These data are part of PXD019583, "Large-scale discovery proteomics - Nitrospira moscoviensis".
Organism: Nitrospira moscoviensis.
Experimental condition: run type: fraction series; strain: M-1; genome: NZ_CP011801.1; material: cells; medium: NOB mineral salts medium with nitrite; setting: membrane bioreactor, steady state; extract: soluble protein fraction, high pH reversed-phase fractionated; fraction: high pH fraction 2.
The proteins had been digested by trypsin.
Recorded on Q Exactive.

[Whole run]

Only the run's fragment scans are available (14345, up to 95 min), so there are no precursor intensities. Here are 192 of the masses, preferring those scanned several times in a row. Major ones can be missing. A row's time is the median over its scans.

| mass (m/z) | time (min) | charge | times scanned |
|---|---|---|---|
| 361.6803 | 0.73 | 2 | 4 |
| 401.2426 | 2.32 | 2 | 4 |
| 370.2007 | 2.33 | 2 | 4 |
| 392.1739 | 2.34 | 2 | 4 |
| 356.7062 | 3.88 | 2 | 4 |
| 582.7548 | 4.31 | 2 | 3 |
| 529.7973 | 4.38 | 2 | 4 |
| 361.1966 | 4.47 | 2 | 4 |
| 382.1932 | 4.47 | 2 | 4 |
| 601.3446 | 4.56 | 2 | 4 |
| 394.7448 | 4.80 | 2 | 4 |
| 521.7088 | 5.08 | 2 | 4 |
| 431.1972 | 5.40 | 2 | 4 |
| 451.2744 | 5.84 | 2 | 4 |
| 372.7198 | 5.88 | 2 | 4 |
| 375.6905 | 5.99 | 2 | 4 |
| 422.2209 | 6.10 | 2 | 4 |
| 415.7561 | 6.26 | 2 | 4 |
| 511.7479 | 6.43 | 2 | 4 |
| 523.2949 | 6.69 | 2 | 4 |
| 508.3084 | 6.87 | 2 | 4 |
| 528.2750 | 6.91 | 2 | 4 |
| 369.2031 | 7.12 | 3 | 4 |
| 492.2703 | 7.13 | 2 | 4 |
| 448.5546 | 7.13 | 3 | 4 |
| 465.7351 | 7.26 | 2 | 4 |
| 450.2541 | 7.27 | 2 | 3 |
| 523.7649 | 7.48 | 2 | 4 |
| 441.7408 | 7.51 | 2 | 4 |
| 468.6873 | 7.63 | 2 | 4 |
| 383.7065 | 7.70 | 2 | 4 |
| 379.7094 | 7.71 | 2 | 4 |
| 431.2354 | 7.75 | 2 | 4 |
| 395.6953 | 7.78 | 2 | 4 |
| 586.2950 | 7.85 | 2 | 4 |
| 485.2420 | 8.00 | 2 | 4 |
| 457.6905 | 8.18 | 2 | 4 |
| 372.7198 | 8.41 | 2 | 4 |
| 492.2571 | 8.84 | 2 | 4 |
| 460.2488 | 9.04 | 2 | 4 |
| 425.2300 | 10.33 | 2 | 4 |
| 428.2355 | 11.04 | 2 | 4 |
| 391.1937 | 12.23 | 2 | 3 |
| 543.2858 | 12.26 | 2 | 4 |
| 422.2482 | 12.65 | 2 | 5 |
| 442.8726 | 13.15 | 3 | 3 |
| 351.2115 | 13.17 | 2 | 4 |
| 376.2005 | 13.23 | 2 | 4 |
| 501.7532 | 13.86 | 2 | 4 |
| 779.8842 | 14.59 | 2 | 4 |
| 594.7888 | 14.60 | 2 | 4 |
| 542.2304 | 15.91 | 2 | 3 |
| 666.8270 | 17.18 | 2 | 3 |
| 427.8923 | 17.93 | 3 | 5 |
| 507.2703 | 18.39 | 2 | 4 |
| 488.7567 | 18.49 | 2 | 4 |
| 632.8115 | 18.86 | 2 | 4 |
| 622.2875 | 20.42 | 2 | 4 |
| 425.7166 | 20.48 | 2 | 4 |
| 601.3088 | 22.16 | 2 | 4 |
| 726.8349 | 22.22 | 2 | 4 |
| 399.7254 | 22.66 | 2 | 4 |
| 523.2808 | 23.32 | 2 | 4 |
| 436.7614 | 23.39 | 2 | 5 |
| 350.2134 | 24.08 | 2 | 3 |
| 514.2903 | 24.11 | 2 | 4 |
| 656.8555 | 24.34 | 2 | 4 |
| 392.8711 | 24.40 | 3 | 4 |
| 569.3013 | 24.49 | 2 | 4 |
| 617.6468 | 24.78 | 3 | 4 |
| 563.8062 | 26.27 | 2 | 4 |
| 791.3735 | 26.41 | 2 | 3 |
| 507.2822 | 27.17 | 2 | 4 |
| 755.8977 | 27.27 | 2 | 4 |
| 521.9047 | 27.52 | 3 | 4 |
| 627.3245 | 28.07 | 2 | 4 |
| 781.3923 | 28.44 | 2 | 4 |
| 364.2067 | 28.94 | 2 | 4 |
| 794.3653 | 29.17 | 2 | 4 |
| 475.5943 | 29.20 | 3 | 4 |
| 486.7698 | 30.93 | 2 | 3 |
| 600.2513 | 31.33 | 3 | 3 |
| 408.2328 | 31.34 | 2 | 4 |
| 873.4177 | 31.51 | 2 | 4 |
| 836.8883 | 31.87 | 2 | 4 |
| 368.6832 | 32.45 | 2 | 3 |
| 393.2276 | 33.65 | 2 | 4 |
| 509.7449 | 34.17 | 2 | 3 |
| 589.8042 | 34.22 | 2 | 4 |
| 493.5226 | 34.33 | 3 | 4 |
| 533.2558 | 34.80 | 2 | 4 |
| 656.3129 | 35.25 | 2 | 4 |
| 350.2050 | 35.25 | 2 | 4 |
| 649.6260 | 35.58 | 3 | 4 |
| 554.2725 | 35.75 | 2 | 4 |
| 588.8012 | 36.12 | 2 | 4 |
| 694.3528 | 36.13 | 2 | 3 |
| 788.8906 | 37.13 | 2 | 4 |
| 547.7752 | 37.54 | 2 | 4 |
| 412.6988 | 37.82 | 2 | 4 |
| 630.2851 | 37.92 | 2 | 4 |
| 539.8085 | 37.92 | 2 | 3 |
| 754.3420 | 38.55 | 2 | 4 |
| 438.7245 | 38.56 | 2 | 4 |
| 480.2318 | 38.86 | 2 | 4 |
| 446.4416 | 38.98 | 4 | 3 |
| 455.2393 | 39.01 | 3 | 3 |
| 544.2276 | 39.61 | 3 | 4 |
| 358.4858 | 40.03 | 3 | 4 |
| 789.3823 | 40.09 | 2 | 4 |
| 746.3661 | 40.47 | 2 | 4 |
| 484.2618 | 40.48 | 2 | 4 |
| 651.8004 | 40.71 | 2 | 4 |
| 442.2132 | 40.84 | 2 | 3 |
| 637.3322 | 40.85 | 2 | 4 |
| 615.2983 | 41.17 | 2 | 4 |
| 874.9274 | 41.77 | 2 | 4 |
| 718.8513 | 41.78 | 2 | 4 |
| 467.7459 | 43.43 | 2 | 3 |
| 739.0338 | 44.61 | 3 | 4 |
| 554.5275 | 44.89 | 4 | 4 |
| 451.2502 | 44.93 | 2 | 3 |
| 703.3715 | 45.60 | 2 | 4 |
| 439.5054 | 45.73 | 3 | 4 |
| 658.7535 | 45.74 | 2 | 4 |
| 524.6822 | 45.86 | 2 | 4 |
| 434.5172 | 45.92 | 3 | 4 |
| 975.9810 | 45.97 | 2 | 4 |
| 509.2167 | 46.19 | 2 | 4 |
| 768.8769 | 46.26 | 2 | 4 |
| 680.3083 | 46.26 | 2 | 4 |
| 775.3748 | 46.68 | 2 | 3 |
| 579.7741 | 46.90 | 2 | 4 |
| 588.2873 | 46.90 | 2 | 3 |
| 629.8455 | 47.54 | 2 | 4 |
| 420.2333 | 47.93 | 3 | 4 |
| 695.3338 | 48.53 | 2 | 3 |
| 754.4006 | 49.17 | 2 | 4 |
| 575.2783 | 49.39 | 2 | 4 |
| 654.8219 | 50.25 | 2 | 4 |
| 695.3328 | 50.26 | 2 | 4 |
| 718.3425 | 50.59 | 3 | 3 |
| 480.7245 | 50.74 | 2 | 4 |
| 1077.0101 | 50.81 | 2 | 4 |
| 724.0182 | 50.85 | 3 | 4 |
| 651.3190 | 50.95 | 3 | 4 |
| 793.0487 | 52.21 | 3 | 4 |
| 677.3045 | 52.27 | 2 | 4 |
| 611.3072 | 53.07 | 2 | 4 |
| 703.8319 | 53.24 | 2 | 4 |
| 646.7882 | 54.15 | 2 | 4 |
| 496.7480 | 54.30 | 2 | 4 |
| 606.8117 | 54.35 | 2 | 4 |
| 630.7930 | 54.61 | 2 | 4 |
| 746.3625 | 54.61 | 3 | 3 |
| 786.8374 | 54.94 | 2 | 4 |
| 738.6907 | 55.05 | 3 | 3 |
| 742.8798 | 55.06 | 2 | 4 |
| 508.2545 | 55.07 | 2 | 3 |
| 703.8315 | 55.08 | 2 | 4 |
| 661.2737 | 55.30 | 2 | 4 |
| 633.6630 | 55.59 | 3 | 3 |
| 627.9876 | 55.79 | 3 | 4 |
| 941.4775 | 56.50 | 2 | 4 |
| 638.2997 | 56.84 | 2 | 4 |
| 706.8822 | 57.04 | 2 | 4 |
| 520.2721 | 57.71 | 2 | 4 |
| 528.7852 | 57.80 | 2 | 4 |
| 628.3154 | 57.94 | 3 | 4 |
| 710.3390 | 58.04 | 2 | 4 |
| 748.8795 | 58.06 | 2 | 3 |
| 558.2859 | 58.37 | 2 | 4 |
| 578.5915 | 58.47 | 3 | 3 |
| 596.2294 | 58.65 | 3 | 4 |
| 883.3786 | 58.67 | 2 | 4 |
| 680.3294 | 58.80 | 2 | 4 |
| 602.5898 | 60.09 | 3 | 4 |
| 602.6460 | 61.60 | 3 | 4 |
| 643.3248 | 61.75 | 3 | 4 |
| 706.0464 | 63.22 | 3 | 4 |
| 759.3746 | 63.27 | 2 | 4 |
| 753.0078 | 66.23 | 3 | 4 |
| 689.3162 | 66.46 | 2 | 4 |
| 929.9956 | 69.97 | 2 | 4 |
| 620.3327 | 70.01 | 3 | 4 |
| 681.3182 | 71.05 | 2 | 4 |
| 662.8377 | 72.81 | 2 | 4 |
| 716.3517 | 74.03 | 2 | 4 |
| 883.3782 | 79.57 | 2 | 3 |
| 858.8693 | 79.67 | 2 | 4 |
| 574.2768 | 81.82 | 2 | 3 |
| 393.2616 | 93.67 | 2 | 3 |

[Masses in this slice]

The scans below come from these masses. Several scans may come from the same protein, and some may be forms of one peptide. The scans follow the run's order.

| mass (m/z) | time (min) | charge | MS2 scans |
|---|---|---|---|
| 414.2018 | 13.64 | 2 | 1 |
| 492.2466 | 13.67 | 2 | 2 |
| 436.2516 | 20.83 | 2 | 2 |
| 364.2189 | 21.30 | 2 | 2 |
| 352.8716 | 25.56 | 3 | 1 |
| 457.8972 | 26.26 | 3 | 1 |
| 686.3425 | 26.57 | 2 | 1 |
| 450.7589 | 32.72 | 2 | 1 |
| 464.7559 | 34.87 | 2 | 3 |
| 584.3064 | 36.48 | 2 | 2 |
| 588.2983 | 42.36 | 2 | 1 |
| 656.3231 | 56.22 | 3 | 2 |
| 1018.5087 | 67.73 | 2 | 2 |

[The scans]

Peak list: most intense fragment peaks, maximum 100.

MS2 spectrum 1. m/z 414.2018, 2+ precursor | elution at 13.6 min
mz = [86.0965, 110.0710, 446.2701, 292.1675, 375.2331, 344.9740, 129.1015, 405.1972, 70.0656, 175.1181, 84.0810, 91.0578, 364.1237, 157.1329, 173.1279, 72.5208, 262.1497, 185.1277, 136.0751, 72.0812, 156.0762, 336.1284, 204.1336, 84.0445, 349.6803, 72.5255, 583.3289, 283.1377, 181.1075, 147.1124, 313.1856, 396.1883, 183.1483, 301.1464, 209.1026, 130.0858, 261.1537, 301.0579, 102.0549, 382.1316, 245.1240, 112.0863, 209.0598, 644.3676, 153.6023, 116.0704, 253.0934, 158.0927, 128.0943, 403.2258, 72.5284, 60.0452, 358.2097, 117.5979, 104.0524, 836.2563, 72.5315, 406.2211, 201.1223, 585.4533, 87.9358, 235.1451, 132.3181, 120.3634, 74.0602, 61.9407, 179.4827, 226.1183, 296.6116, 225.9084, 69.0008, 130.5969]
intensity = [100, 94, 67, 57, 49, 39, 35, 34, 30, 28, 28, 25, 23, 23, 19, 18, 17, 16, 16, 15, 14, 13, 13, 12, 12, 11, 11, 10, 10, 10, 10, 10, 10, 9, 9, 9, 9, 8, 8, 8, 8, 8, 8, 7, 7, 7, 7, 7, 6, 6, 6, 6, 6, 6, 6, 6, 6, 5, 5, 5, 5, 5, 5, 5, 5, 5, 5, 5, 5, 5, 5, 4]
Ions assigned: 86.0965 imm. L/I; 110.0710 imm. H; 446.2701 y4+; 292.1675 y5++; 375.2331 y3+; 405.1972 prec-H2O++; 175.1181 y1+; 364.1237 b3-H2O+; 157.1329 internal AL-CO; 173.1279 internal LS-CO; 262.1497 y2+; 185.1277 internal AL; 84.0445 imm. E-H2O; 349.6803 y6++; 583.3289 y5+; 181.1075 internal HA-CO; 209.1026 internal HA; 102.0549 a1+; 382.1316 b3+; 245.1240 y2-NH3+; 112.0863 imm. R-NH3; 253.0934 internal DH; 158.0927 y1-NH3+; 60.0452 imm. S; 358.2097 y3-NH3+; 201.1223 internal LS
Sequence: EDHALSR
Conf.: 99%
Also possible: none

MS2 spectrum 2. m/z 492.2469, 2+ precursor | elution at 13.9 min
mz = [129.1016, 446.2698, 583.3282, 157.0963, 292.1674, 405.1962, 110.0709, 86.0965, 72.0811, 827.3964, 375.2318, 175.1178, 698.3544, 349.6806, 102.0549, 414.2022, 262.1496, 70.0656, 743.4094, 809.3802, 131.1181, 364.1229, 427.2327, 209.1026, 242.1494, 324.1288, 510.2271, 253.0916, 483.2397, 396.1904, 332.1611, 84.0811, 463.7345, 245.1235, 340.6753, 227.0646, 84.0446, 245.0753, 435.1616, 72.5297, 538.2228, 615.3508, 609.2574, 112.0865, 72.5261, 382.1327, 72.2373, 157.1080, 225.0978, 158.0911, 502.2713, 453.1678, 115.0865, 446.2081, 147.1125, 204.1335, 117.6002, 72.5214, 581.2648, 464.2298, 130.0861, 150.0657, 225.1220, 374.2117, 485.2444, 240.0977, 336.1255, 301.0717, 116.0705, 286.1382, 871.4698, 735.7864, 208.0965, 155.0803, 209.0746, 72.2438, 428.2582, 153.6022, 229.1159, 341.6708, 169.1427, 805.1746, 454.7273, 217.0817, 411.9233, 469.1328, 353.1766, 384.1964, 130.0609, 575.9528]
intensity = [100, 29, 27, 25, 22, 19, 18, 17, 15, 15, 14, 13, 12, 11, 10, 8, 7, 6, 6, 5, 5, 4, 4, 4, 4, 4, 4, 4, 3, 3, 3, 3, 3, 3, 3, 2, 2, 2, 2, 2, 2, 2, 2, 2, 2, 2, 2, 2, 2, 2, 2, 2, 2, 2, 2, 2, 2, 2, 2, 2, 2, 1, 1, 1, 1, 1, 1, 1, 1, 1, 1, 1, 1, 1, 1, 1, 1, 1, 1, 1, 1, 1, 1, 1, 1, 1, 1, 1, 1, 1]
Compared with scan 1, the neutral mass is about 156.09 Da heavier. Recurring here: scan 1's y1+, y2+, y3+, y4+, y5+, y5++ and y6++. Moved by the same mass: that scan's b3+ to 538.2228 (b5+ here).
Ions assigned: 129.1016 a2+; 446.2698 y4+; 583.3282 y5+; 157.0963 b2+; 292.1674 y5++; 110.0709 imm. H; 86.0965 imm. L/I; 72.0811 imm. V; 827.3964 y7+; 375.2318 y3+; 175.1178 y1+; 698.3544 y6+; 349.6806 y6++; 102.0549 imm. E; 414.2022 y7++; 262.1496 y2+; 809.3802 b8+; 364.1229 internal EDH-H2O; 209.1026 internal HA; 324.1288 internal DHA; 510.2271 a5+; 253.0916 internal DH; 483.2397 prec-H2O++; 463.7345 y8++; 245.1235 y2-NH3+; 340.6753 y6-H2O++; 227.0646 internal ED-H2O; 84.0446 imm. E-H2O; 245.0753 internal ED; 538.2228 b5+; 609.2574 b6+; 112.0865 imm. R-NH3; 382.1327 internal EDH; 157.1080 y1-H2O+; 225.0978 internal DH-CO; 158.0911 y1-NH3+; 453.1678 internal EDHA; 581.2648 a6+; 286.1382 b3+; 428.2582 y4-H2O+; 229.1159 internal VE; 454.7273 y8-H2O++; 217.0817 internal ED-CO
Sequence: GVEDHALSR
Conf.: 99%
Also possible: none
Looks chimeric with: IQQLQQAR [z=2] - 242.1494 b2+; 374.2117 y3+; 502.2713 y4+; 615.3508 y5+; 743.4094 y6+; 871.4698 y7+

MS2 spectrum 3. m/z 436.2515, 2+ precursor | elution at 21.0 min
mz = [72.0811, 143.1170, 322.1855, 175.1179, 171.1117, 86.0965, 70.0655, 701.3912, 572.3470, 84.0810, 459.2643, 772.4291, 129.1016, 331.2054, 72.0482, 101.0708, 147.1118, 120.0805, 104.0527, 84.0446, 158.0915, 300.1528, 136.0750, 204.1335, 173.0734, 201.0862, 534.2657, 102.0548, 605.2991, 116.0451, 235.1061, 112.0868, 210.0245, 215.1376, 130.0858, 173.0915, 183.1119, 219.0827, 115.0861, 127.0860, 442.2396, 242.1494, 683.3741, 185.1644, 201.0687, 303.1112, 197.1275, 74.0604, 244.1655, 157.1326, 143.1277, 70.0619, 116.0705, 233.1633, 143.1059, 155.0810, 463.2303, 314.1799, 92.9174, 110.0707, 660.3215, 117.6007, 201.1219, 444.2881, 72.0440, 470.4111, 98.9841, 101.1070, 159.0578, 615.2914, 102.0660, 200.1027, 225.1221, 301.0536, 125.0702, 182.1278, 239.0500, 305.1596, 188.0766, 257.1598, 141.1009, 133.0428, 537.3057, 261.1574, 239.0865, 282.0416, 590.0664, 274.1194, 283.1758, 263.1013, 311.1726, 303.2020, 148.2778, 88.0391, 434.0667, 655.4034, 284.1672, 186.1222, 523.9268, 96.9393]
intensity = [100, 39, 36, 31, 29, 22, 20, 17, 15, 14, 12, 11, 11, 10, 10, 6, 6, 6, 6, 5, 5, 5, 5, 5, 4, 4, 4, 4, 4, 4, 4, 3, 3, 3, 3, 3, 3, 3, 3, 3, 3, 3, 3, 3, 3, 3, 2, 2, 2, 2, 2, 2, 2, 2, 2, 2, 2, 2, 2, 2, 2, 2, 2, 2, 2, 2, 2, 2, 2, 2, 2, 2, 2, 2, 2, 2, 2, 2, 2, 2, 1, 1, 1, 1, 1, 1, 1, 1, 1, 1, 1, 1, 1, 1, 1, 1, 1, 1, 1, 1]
Ions assigned: 72.0811 imm. V; 143.1170 a2+; 175.1179 y1+; 171.1117 b2+; 86.0965 imm. L/I; 701.3912 y6+; 572.3470 y5+; 459.2643 y4+; 772.4291 y7+; 331.2054 y3+; 101.0708 imm. Q; 84.0446 imm. E-H2O; 158.0915 y1-NH3+; 300.1528 b3+; 201.0862 internal AE; 102.0548 imm. E; 112.0868 imm. R-NH3; 173.0915 internal AE-CO; 442.2396 y4-NH3+; 242.1494 internal LQ; 683.3741 y6-H2O+; 314.1799 y3-NH3+; 257.1598 y2-NH3+
Sequence: VAELQGVR
Conf.: 99%
Also possible: none

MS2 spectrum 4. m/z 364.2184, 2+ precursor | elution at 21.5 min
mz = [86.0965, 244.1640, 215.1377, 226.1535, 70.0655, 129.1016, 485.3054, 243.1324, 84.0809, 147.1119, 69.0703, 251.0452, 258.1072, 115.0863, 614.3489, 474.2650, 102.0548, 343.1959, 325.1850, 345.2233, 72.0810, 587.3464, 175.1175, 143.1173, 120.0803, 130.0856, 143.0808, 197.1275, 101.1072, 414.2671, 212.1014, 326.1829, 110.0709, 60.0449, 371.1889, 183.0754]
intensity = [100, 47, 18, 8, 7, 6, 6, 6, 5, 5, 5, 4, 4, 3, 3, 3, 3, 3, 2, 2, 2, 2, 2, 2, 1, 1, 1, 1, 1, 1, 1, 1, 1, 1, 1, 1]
Ions assigned: 86.0965 imm. L/I; 244.1640 y2+; 215.1377 a2+; 226.1535 y2-H2O+; 70.0655 imm. P; 129.1016 y1-H2O+; 485.3054 y5+; 243.1324 b2+; 84.0809 imm. K-NH3; 147.1119 y1+; 258.1072 internal EAG; 614.3489 y6+; 102.0548 imm. E; 343.1959 a4+; 130.0856 y1-NH3+; 101.1072 imm. K; 414.2671 y4+; 371.1889 b4+
Sequence: IEAGIPK
Conf.: 99%
Also possible: none

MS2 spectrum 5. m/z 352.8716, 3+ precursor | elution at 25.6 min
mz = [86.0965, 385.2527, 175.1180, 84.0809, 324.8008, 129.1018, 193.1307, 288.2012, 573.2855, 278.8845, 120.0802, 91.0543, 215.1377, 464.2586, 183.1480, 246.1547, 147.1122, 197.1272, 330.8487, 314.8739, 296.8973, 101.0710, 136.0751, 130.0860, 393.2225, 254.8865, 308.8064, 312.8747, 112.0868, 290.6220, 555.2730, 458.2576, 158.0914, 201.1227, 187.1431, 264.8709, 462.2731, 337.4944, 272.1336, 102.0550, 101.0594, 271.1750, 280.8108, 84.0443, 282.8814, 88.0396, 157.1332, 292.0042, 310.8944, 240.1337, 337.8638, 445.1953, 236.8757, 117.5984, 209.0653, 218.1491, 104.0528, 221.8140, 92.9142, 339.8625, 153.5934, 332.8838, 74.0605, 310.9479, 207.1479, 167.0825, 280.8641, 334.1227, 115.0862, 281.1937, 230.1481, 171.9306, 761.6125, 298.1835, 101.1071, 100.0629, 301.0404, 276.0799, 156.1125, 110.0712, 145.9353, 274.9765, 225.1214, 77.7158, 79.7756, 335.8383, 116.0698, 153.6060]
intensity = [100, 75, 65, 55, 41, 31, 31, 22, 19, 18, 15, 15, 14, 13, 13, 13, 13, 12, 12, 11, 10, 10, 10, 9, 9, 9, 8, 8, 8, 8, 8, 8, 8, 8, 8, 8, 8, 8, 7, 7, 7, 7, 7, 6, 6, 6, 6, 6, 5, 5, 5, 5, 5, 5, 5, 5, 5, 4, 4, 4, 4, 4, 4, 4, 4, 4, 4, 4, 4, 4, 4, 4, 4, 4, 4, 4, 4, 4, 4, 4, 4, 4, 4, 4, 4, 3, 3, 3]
Ions assigned: 86.0965 imm. L/I; 385.2527 y3+; 175.1180 y1+; 84.0809 imm. K-NH3; 193.1307 y3++; 288.2012 y2+; 573.2855 b5+; 112.0868 imm. R-NH3; 555.2730 b5-H2O+; 458.2576 b4+; 158.0914 y1-NH3+; 271.1750 y2-NH3+; 88.0396 imm. D; 74.0605 imm. T; 230.1481 b2+; 101.1071 a1+
Sequence: KTIDDVPLR
Conf.: 99%
Also possible: none

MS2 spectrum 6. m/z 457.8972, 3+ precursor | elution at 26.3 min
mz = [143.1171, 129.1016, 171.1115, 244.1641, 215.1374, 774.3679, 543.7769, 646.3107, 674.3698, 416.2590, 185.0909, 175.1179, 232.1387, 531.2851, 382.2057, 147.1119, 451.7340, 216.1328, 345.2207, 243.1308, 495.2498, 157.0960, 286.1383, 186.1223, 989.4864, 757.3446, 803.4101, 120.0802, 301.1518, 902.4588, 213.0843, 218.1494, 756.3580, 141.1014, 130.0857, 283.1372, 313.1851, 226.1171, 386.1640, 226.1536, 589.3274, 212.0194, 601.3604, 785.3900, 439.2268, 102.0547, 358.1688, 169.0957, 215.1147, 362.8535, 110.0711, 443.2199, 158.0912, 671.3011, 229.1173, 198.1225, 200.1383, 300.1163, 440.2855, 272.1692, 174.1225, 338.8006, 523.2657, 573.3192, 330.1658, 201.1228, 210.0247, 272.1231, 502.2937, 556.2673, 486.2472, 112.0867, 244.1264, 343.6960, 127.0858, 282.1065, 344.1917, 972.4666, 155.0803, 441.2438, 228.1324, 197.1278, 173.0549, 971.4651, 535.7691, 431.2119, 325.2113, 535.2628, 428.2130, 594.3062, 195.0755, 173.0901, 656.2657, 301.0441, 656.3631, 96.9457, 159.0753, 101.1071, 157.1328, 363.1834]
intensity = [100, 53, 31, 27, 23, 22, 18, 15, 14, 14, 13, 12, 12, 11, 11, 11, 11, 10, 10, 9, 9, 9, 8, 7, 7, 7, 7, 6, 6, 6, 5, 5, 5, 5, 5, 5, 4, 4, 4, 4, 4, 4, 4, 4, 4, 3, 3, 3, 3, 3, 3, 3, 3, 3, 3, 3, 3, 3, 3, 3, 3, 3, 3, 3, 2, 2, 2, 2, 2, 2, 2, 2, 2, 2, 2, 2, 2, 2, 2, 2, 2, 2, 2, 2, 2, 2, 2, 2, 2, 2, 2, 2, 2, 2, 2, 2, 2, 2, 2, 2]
Ions assigned: 143.1171 a2+; 171.1115 b2+; 774.3679 y7+; 543.7769 y10++; 646.3107 y6+; 416.2590 y4+; 185.0909 internal PS; 175.1179 y1+; 232.1387 y2+; 531.2851 y5+; 451.7340 y8++; 216.1328 internal SK; 345.2207 y3+; 495.2498 y9++; 157.0960 internal PS-CO; 286.1383 b3+; 989.4864 y9+; 757.3446 y7-NH3+; 902.4588 y8+; 213.0843 internal DP; 756.3580 y7-H2O+; 313.1851 internal PSK; 215.1147 y2-NH3+; 362.8535 y10+++; 443.2199 y8-NH3++; 158.0912 y1-NH3+; 229.1173 internal LD; 198.1225 internal SK-H2O; 300.1163 internal DPS; 201.1228 internal LD-CO; 556.2673 internal PSKQD; 486.2472 y9-H2O++; 112.0867 imm. R-NH3; 282.1065 internal DPS-H2O; 344.1917 internal SKQ; 972.4666 y9-NH3+; 441.2438 internal PSKQ; 535.7691 y10-NH3++ M+1; 535.2628 y10-NH3++; 428.2130 internal DPSK; 101.1071 imm. K
Sequence: GLDPSKQDDAIGR
Conf.: 99%
Also possible: none

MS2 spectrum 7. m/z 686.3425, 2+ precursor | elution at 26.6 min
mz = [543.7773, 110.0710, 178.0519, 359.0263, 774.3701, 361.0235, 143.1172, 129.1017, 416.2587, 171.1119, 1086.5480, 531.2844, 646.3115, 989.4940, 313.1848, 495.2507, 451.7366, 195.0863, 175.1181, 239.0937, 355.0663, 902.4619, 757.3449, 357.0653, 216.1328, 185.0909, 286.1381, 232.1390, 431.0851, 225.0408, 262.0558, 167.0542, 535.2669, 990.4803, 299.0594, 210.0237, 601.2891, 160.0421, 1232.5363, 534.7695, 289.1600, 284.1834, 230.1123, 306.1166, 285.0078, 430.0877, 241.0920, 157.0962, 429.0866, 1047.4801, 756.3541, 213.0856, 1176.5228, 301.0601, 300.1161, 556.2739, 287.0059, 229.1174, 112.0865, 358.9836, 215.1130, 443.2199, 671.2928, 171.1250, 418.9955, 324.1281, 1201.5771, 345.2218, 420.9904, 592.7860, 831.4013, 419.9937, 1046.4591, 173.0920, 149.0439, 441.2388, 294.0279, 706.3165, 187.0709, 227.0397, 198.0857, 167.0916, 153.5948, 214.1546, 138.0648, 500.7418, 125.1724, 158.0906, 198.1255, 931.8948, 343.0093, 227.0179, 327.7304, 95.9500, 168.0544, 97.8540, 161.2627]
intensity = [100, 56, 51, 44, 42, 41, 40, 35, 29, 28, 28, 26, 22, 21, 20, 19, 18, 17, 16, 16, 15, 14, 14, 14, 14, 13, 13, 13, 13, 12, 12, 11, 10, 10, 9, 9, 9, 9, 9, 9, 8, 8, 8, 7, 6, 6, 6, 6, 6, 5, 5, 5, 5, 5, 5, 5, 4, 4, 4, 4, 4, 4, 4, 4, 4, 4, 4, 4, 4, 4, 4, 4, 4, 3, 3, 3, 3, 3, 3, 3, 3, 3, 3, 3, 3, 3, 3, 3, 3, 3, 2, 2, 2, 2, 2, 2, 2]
The same neutral mass as scan 6, at another charge and at about the same time. Shared peaks include scan 6's y5+, y6+, y7+, y8+, y8++, y9+, y9++ and y10++.
Ions assigned: 543.7773 y10++; 774.3701 y7+; 143.1172 a2+; 416.2587 y4+; 171.1119 b2+; 1086.5480 y10+; 531.2844 y5+; 646.3115 y6+; 989.4940 y9+; 313.1848 internal PSK; 495.2507 y9++; 451.7366 y8++; 175.1181 y1+; 902.4619 y8+; 757.3449 y7-NH3+; 216.1328 internal SK; 185.0909 internal PS; 286.1381 b3+; 232.1390 y2+; 535.2669 y10-NH3++; 601.2891 y11++; 534.7695 y10-H2O++; 157.0962 internal PS-CO; 756.3541 y7-H2O+; 213.0856 internal DP; 300.1161 internal DPS; 229.1174 internal LD; 112.0865 imm. R-NH3; 215.1130 y2-NH3+; 443.2199 y8-NH3++; 671.2928 internal PSKQDD; 1201.5771 y11+; 345.2218 y3+; 187.0709 internal DA; 158.0906 y1-NH3+
Sequence: GLDPSKQDDAIGR
Conf.: 99%
Also possible: none

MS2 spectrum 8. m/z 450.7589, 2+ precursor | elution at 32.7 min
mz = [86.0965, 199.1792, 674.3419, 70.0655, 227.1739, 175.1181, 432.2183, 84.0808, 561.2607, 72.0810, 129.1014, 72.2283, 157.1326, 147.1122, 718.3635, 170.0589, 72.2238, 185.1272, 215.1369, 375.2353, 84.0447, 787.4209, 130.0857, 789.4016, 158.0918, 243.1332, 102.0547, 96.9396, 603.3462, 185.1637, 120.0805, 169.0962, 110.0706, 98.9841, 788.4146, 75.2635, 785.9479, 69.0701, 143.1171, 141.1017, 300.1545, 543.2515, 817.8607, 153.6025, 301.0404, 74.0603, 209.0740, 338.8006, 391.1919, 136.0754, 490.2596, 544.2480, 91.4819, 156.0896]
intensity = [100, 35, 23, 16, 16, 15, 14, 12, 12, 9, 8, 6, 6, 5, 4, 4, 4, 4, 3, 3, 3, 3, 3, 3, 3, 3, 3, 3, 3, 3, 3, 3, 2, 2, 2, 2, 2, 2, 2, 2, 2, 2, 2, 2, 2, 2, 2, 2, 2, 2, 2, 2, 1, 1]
Ions assigned: 86.0965 imm. L/I; 199.1792 a2+; 674.3419 y6+; 227.1739 b2+; 175.1181 y1+; 432.2183 y4+; 561.2607 y5+; 215.1369 internal LE-CO; 84.0447 imm. E-H2O; 787.4209 y7+; 158.0918 y1-NH3+; 243.1332 internal LE; 102.0547 imm. E; 543.2515 y5-H2O+
Sequence: LLLEGAER
Conf.: 99%
Also possible: none
Looks chimeric with: IADLDVTR [z=2] - 185.1272 b2+; 300.1545 b3+; 375.2353 y3+; 490.2596 y4+; 603.3462 y5+; 718.3635 y6+; 789.4016 y7+

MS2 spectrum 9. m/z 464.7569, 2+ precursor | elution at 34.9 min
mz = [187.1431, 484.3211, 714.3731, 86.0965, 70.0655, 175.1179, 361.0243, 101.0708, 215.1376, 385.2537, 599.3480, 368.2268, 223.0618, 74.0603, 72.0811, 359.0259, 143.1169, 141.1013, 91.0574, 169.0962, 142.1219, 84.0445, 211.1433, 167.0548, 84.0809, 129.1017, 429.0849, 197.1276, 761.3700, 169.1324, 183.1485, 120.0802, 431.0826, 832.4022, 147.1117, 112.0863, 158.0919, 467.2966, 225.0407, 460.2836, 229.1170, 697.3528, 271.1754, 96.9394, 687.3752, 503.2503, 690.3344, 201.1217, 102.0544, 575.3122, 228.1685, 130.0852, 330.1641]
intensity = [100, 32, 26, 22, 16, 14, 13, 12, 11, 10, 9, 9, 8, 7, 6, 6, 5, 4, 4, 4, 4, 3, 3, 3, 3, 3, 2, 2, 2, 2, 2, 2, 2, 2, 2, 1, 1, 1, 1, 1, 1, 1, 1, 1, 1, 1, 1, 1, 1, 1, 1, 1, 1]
Compared with scan 5, this peptide measures about 128.09 Da lighter. Recurring here: scan 5's y1+ and y3+. Moved by the same mass: scan 5's b4+ to 330.1641 (b3+ here).
Ions assigned: 187.1431 a2+; 484.3211 y4+; 714.3731 y6+; 86.0965 imm. L/I; 70.0655 imm. P; 175.1179 y1+; 215.1376 b2+; 385.2537 y3+; 599.3480 y5+; 368.2268 y3-NH3+; 74.0603 a1+; 72.0811 imm. V; 211.1433 internal PL; 197.1276 b2-H2O+; 183.1485 internal PL-CO; 112.0863 imm. R-NH3; 158.0919 y1-NH3+; 467.2966 y4-NH3+; 229.1170 internal ID; 697.3528 y6-NH3+; 271.1754 y2-NH3+; 201.1217 internal ID-CO; 330.1641 b3+
Sequence: TIDDVPLR
Conf.: 99%
Also possible: none

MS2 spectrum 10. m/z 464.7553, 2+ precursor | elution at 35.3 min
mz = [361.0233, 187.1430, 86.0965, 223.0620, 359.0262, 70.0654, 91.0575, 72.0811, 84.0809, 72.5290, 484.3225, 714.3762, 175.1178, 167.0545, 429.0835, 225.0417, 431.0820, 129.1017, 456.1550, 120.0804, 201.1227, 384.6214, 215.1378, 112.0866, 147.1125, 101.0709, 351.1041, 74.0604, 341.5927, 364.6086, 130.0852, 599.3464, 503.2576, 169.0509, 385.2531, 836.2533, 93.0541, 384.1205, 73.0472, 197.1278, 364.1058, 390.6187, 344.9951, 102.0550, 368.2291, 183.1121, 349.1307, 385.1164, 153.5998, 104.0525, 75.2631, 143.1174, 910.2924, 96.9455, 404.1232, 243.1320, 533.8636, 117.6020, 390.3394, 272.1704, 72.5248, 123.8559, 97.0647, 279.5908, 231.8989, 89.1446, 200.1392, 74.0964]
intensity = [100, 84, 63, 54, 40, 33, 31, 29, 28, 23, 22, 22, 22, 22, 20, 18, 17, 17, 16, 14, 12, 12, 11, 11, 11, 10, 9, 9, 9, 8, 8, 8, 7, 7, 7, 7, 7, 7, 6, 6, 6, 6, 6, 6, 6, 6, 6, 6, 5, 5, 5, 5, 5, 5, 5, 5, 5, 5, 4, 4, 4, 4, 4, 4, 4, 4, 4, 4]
Same precursor as scan 9 and at about the same time. Recurring here: that scan's b2+, y1+, y3+, y4+, y5+ and y6+.
Ions assigned: 187.1430 a2+; 86.0965 imm. L/I; 70.0654 imm. P; 72.0811 imm. V; 484.3225 y4+; 714.3762 y6+; 175.1178 y1+; 215.1378 b2+; 112.0866 imm. R-NH3; 74.0604 a1+; 599.3464 y5+; 385.2531 y3+; 197.1278 b2-H2O+; 368.2291 y3-NH3+
Sequence: TIDDVPLR
Conf.: 99%
Also possible: none

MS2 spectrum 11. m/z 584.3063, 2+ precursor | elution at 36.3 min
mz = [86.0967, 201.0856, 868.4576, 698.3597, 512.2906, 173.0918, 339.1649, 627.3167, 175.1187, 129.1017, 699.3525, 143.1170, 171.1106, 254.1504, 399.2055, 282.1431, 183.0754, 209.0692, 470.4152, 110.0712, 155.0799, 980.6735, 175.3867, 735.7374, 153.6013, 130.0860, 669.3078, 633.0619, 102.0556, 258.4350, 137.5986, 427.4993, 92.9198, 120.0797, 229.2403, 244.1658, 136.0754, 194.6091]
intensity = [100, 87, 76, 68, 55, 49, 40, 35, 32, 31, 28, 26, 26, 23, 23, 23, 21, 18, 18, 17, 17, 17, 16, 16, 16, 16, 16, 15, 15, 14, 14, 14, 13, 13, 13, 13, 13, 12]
Ions assigned: 86.0967 imm. L/I; 201.0856 b2+; 868.4576 y8+; 698.3597 y6+; 512.2906 y4+; 173.0918 a2+; 339.1649 b4-H2O+; 627.3167 y5+; 175.1187 y1+; 143.1170 internal AV-CO; 171.1106 internal AV; 399.2055 y3+; 282.1431 b3-H2O+; 183.0754 b2-H2O+; 110.0712 imm. H; 102.0556 a1+
Sequence: EAVGLADLSHR
Conf.: 99%
Also possible: none

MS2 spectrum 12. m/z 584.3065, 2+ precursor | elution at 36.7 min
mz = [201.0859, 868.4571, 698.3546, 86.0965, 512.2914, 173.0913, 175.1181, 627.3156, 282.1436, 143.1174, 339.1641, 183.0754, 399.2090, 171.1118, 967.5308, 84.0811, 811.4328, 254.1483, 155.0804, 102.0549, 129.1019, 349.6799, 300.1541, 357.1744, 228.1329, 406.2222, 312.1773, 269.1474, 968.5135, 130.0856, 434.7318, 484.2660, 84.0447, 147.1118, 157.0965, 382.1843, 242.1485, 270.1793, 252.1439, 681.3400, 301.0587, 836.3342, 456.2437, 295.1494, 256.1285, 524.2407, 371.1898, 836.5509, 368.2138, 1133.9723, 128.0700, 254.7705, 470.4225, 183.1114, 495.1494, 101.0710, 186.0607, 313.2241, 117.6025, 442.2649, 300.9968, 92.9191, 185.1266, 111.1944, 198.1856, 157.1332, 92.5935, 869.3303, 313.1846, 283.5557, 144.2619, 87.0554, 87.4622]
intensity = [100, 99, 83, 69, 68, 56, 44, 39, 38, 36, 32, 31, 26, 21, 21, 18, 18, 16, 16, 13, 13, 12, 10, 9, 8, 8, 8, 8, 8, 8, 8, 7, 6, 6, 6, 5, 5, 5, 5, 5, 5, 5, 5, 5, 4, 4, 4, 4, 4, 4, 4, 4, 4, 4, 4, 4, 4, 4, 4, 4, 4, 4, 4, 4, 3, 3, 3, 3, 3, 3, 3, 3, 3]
The same precursor as scan 11 and at about the same time. The peaks in common include that scan's b2+, y1+, y3+, y4+, y5+, y6+ and y8+.
Ions assigned: 201.0859 b2+; 868.4571 y8+; 698.3546 y6+; 86.0965 imm. L/I; 512.2914 y4+; 173.0913 a2+; 175.1181 y1+; 627.3156 y5+; 282.1436 b3-H2O+; 143.1174 internal AV-CO; 339.1641 b4-H2O+; 183.0754 b2-H2O+; 399.2090 y3+; 171.1118 internal AV; 967.5308 y9+; 811.4328 y7+; 102.0549 a1+; 129.1019 internal VG-CO; 349.6799 y6++; 300.1541 b3+; 357.1744 b4+; 228.1329 internal AVG; 406.2222 y7++; 312.1773 y2+; 434.7318 y8++; 484.2660 y9++; 84.0447 imm. E-H2O; 157.0965 internal VG; 382.1843 y3-NH3+; 242.1485 internal GLA; 270.1793 internal VGL; 295.1494 y2-NH3+; 185.1266 internal LA; 157.1332 internal LA-CO
Sequence: EAVGLADLSHR
Conf.: 99%
Also possible: none

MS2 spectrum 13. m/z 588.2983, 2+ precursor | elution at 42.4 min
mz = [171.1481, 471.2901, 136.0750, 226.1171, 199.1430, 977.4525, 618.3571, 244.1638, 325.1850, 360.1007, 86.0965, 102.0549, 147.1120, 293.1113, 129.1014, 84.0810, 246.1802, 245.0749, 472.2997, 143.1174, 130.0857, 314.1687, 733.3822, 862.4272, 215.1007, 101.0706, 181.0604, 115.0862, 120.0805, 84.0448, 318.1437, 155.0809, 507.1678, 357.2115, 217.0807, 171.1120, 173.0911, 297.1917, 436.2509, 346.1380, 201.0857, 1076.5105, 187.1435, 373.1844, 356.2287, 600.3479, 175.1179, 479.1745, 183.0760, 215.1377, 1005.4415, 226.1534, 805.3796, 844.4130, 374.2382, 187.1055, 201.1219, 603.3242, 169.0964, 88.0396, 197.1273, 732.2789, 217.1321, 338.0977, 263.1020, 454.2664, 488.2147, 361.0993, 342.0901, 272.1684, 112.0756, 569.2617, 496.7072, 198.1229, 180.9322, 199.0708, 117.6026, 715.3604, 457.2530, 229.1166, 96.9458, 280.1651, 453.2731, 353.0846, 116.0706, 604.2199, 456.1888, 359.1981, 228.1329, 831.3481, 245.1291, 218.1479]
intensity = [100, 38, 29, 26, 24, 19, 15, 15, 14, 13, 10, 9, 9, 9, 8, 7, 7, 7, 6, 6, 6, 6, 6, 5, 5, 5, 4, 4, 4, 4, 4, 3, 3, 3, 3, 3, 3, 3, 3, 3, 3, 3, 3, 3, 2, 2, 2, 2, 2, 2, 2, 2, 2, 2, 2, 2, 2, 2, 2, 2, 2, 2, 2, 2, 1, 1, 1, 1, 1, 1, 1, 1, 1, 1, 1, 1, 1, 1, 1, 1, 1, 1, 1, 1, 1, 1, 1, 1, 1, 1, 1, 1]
Ions assigned: 171.1481 a2+; 471.2901 y4+; 226.1171 internal PQ; 199.1430 b2+; 977.4525 y8+; 618.3571 y5+; 325.1850 internal PQV; 360.1007 internal DED; 102.0549 imm. E; 147.1120 y1+; 129.1014 y1-H2O+; 84.0810 imm. K-NH3; 246.1802 y2+; 245.0749 internal DE; 130.0857 y1-NH3+; 314.1687 b3+; 733.3822 y6+; 862.4272 y7+; 215.1007 internal VD; 101.0706 imm. Q; 120.0805 imm. F; 84.0448 imm. E-H2O; 507.1678 internal DEDF; 357.2115 y3-NH3+; 217.0807 internal DE-CO; 1076.5105 y9+; 373.1844 internal FPQ; 356.2287 y3-H2O+; 844.4130 y7-H2O+; 374.2382 y3+; 187.1055 internal VD-CO; 88.0396 imm. D; 217.1321 internal FP-CO; 263.1020 internal DF; 454.2664 y4-NH3+; 488.2147 internal DFPQ; 342.0901 internal DED-H2O; 198.1229 internal PQ-CO; 228.1329 internal QV; 245.1291 internal FP
Sequence: VVDEDFPQVK
Conf.: 99%
Also possible: none

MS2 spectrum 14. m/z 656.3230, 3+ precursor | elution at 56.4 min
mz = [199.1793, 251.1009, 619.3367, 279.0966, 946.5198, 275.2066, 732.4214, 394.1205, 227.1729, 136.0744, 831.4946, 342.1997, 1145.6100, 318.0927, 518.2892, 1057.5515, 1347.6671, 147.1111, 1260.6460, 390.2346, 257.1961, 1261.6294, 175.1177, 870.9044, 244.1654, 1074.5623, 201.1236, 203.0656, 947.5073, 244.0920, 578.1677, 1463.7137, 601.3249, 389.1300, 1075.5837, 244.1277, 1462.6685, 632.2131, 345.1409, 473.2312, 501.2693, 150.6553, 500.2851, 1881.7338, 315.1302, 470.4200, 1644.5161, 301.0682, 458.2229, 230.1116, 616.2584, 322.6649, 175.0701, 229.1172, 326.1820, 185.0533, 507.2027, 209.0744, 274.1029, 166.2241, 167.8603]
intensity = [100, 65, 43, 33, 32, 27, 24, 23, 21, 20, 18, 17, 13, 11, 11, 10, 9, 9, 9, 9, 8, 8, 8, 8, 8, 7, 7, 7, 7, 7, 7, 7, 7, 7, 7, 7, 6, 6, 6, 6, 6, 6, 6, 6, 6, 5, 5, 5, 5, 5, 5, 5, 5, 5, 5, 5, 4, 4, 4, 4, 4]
Ions assigned: 199.1793 a2+; 251.1009 internal DY-CO; 619.3367 y5+; 279.0966 internal DY; 946.5198 y8+; 275.2066 y2+; 732.4214 y6+; 394.1205 internal DYD; 227.1729 b2+; 136.0744 imm. Y; 831.4946 y7+; 342.1997 b3+; 1145.6100 y10+; 318.0927 internal DSD; 518.2892 y4+; 1057.5515 y9-NH3+; 1347.6671 y12+; 147.1111 y1+; 1260.6460 y11+; 390.2346 y3+; 257.1961 y2-H2O+; 870.9044 y15++; 1074.5623 y9+; 201.1236 internal LD-CO; 203.0656 internal DS; 244.0920 internal QD; 601.3249 y5-H2O+; 389.1300 internal DSDA; 244.1277 internal DK; 1462.6685 y13+; 345.1409 internal TQD; 473.2312 internal TQDK; 501.2693 y4-NH3+; 500.2851 y4-H2O+; 315.1302 internal DAQ; 458.2229 internal ITQD; 230.1116 internal TQ; 175.0701 internal DS-CO; 229.1172 internal LD; 185.0533 internal DS-H2O; 507.2027 internal LDYD; 274.1029 internal SDA
Sequence: LLDYDSDAQDVITQDKK
Conf.: 99%
Also possible: none

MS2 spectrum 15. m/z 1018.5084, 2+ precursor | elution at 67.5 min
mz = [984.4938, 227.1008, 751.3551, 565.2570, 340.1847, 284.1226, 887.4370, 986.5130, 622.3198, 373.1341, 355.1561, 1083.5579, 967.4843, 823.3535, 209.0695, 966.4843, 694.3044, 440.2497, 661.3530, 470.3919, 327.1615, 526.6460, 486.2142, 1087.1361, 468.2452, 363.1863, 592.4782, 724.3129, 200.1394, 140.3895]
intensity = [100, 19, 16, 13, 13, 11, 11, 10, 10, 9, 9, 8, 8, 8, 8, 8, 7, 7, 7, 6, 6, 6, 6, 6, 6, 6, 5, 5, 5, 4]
Ions assigned: 984.4938 y9+; 227.1008 internal PE; 565.2570 b6-NH3+; 340.1847 internal PEL; 284.1226 internal GPE; 887.4370 y8+; 622.3198 internal PPEANL; 373.1341 internal NEE; 355.1561 b4+; 1083.5579 y10+; 967.4843 y9-NH3+; 823.3535 b8-NH3+; 966.4843 y9-H2O+; 694.3044 b7-NH3+; 440.2497 a5+; 661.3530 y6+; 327.1615 a4+; 486.2142 internal ELNE; 468.2452 b5+; 363.1863 y3+
Sequence: AGPELNEEIVPPEANLESK
Conf.: 90%
Also possible: none

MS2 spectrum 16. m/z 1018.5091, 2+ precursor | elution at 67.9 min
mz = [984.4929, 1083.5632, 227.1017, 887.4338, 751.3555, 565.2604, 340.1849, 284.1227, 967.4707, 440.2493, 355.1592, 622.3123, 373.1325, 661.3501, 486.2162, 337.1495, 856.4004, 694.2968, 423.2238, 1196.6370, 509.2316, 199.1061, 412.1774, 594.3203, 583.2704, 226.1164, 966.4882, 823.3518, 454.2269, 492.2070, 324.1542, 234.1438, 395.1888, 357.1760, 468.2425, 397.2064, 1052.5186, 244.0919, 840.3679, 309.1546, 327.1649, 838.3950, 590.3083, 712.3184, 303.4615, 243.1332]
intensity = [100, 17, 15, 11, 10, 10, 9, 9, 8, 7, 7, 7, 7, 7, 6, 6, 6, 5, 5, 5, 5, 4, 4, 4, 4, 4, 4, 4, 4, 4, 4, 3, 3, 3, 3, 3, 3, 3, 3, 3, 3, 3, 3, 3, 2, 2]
The same precursor as scan 15 and at about the same time. Recurring here: scan 15's b4+, b5+, y6+, y8+, y9+ and y10+.
Ions assigned: 984.4929 y9+; 1083.5632 y10+; 227.1017 internal PE; 887.4338 y8+; 565.2604 b6-NH3+; 340.1849 internal PEL; 284.1227 internal GPE; 967.4707 y9-NH3+; 440.2493 a5+; 355.1592 b4+; 622.3123 internal PPEANL; 373.1325 internal NEE; 661.3501 y6+; 486.2162 internal ELNE; 337.1495 b4-H2O+; 694.2968 b7-NH3+; 423.2238 internal VPPE; 1196.6370 y11+; 509.2316 internal PPEAN; 199.1061 internal PE-CO; 412.1774 internal PEAN; 583.2704 internal PELNE; 226.1164 b3+; 966.4882 y9-H2O+; 823.3518 b8-NH3+; 454.2269 internal PELN; 324.1542 internal PPE; 234.1438 y2+; 395.1888 internal PPEA; 357.1760 internal ELN; 468.2425 b5+; 397.2064 internal GPEL; 1052.5186 b10+; 244.0919 internal NE; 840.3679 b8+; 327.1649 a4+; 590.3083 y5+; 243.1332 internal EL
Sequence: AGPELNEEIVPPEANLESK
Conf.: 99%
Also possible: none

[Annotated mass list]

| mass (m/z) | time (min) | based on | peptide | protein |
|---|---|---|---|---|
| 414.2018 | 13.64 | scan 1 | EDHALSR | pgk |
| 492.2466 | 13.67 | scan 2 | GVEDHALSR | pgk |
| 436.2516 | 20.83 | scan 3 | VAELQGVR | TRAM domain-containing protein (A0A0K2GFY0) |
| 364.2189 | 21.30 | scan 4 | IEAGIPK | Putative Aminomethyltransferase, glycine cleavage system T protein (A0A0K2G8U3) |
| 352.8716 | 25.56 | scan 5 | KTIDDVPLR | pgk |
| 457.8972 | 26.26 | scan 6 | GLDPSKQDDAIGR | Dyp-type peroxidase (A0A0K2G6G9) |
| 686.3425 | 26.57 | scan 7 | GLDPSKQDDAIGR | Dyp-type peroxidase (A0A0K2G6G9) |
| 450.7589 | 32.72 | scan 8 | LLLEGAER | Glycosyltransferase RgtA/B/C/D-like domain-containing protein (A0A0K2GGM0) |
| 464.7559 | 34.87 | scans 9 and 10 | TIDDVPLR | pgk |
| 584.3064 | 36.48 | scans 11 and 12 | EAVGLADLSHR | Putative Aminomethyltransferase, glycine cleavage system T protein (A0A0K2G8U3) |
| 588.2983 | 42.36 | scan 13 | VVDEDFPQVK | TRAM domain-containing protein (A0A0K2GFY0) |
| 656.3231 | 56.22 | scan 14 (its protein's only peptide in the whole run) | LLDYDSDAQDVITQDKK | hflC (rests on one peptide) |
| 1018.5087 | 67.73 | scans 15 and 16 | AGPELNEEIVPPEANLESK | Putative Aminomethyltransferase, glycine cleavage system T protein (A0A0K2G8U3) |

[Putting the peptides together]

- Scans 1, 2, 5, 9 and 10: 4 peptides of Phosphoglycerate kinase (pgk, A0A0K2G913). These scans cover residues 6-14 and 252-260 of its 399 residues.
- Scans 3 and 13: 2 peptides of TRAM domain-containing protein (NITMOv2_3471, A0A0K2GFY0). These scans cover residues 206-215 and 242-249 of its 341 residues.
- Scans 4, 11, 12, 15 and 16: 3 peptides of Putative Aminomethyltransferase, glycine cleavage system T protein (NITMOv2_0944, A0A0K2G8U3). These scans cover residues 55-65 and 246-271 of its 373 residues.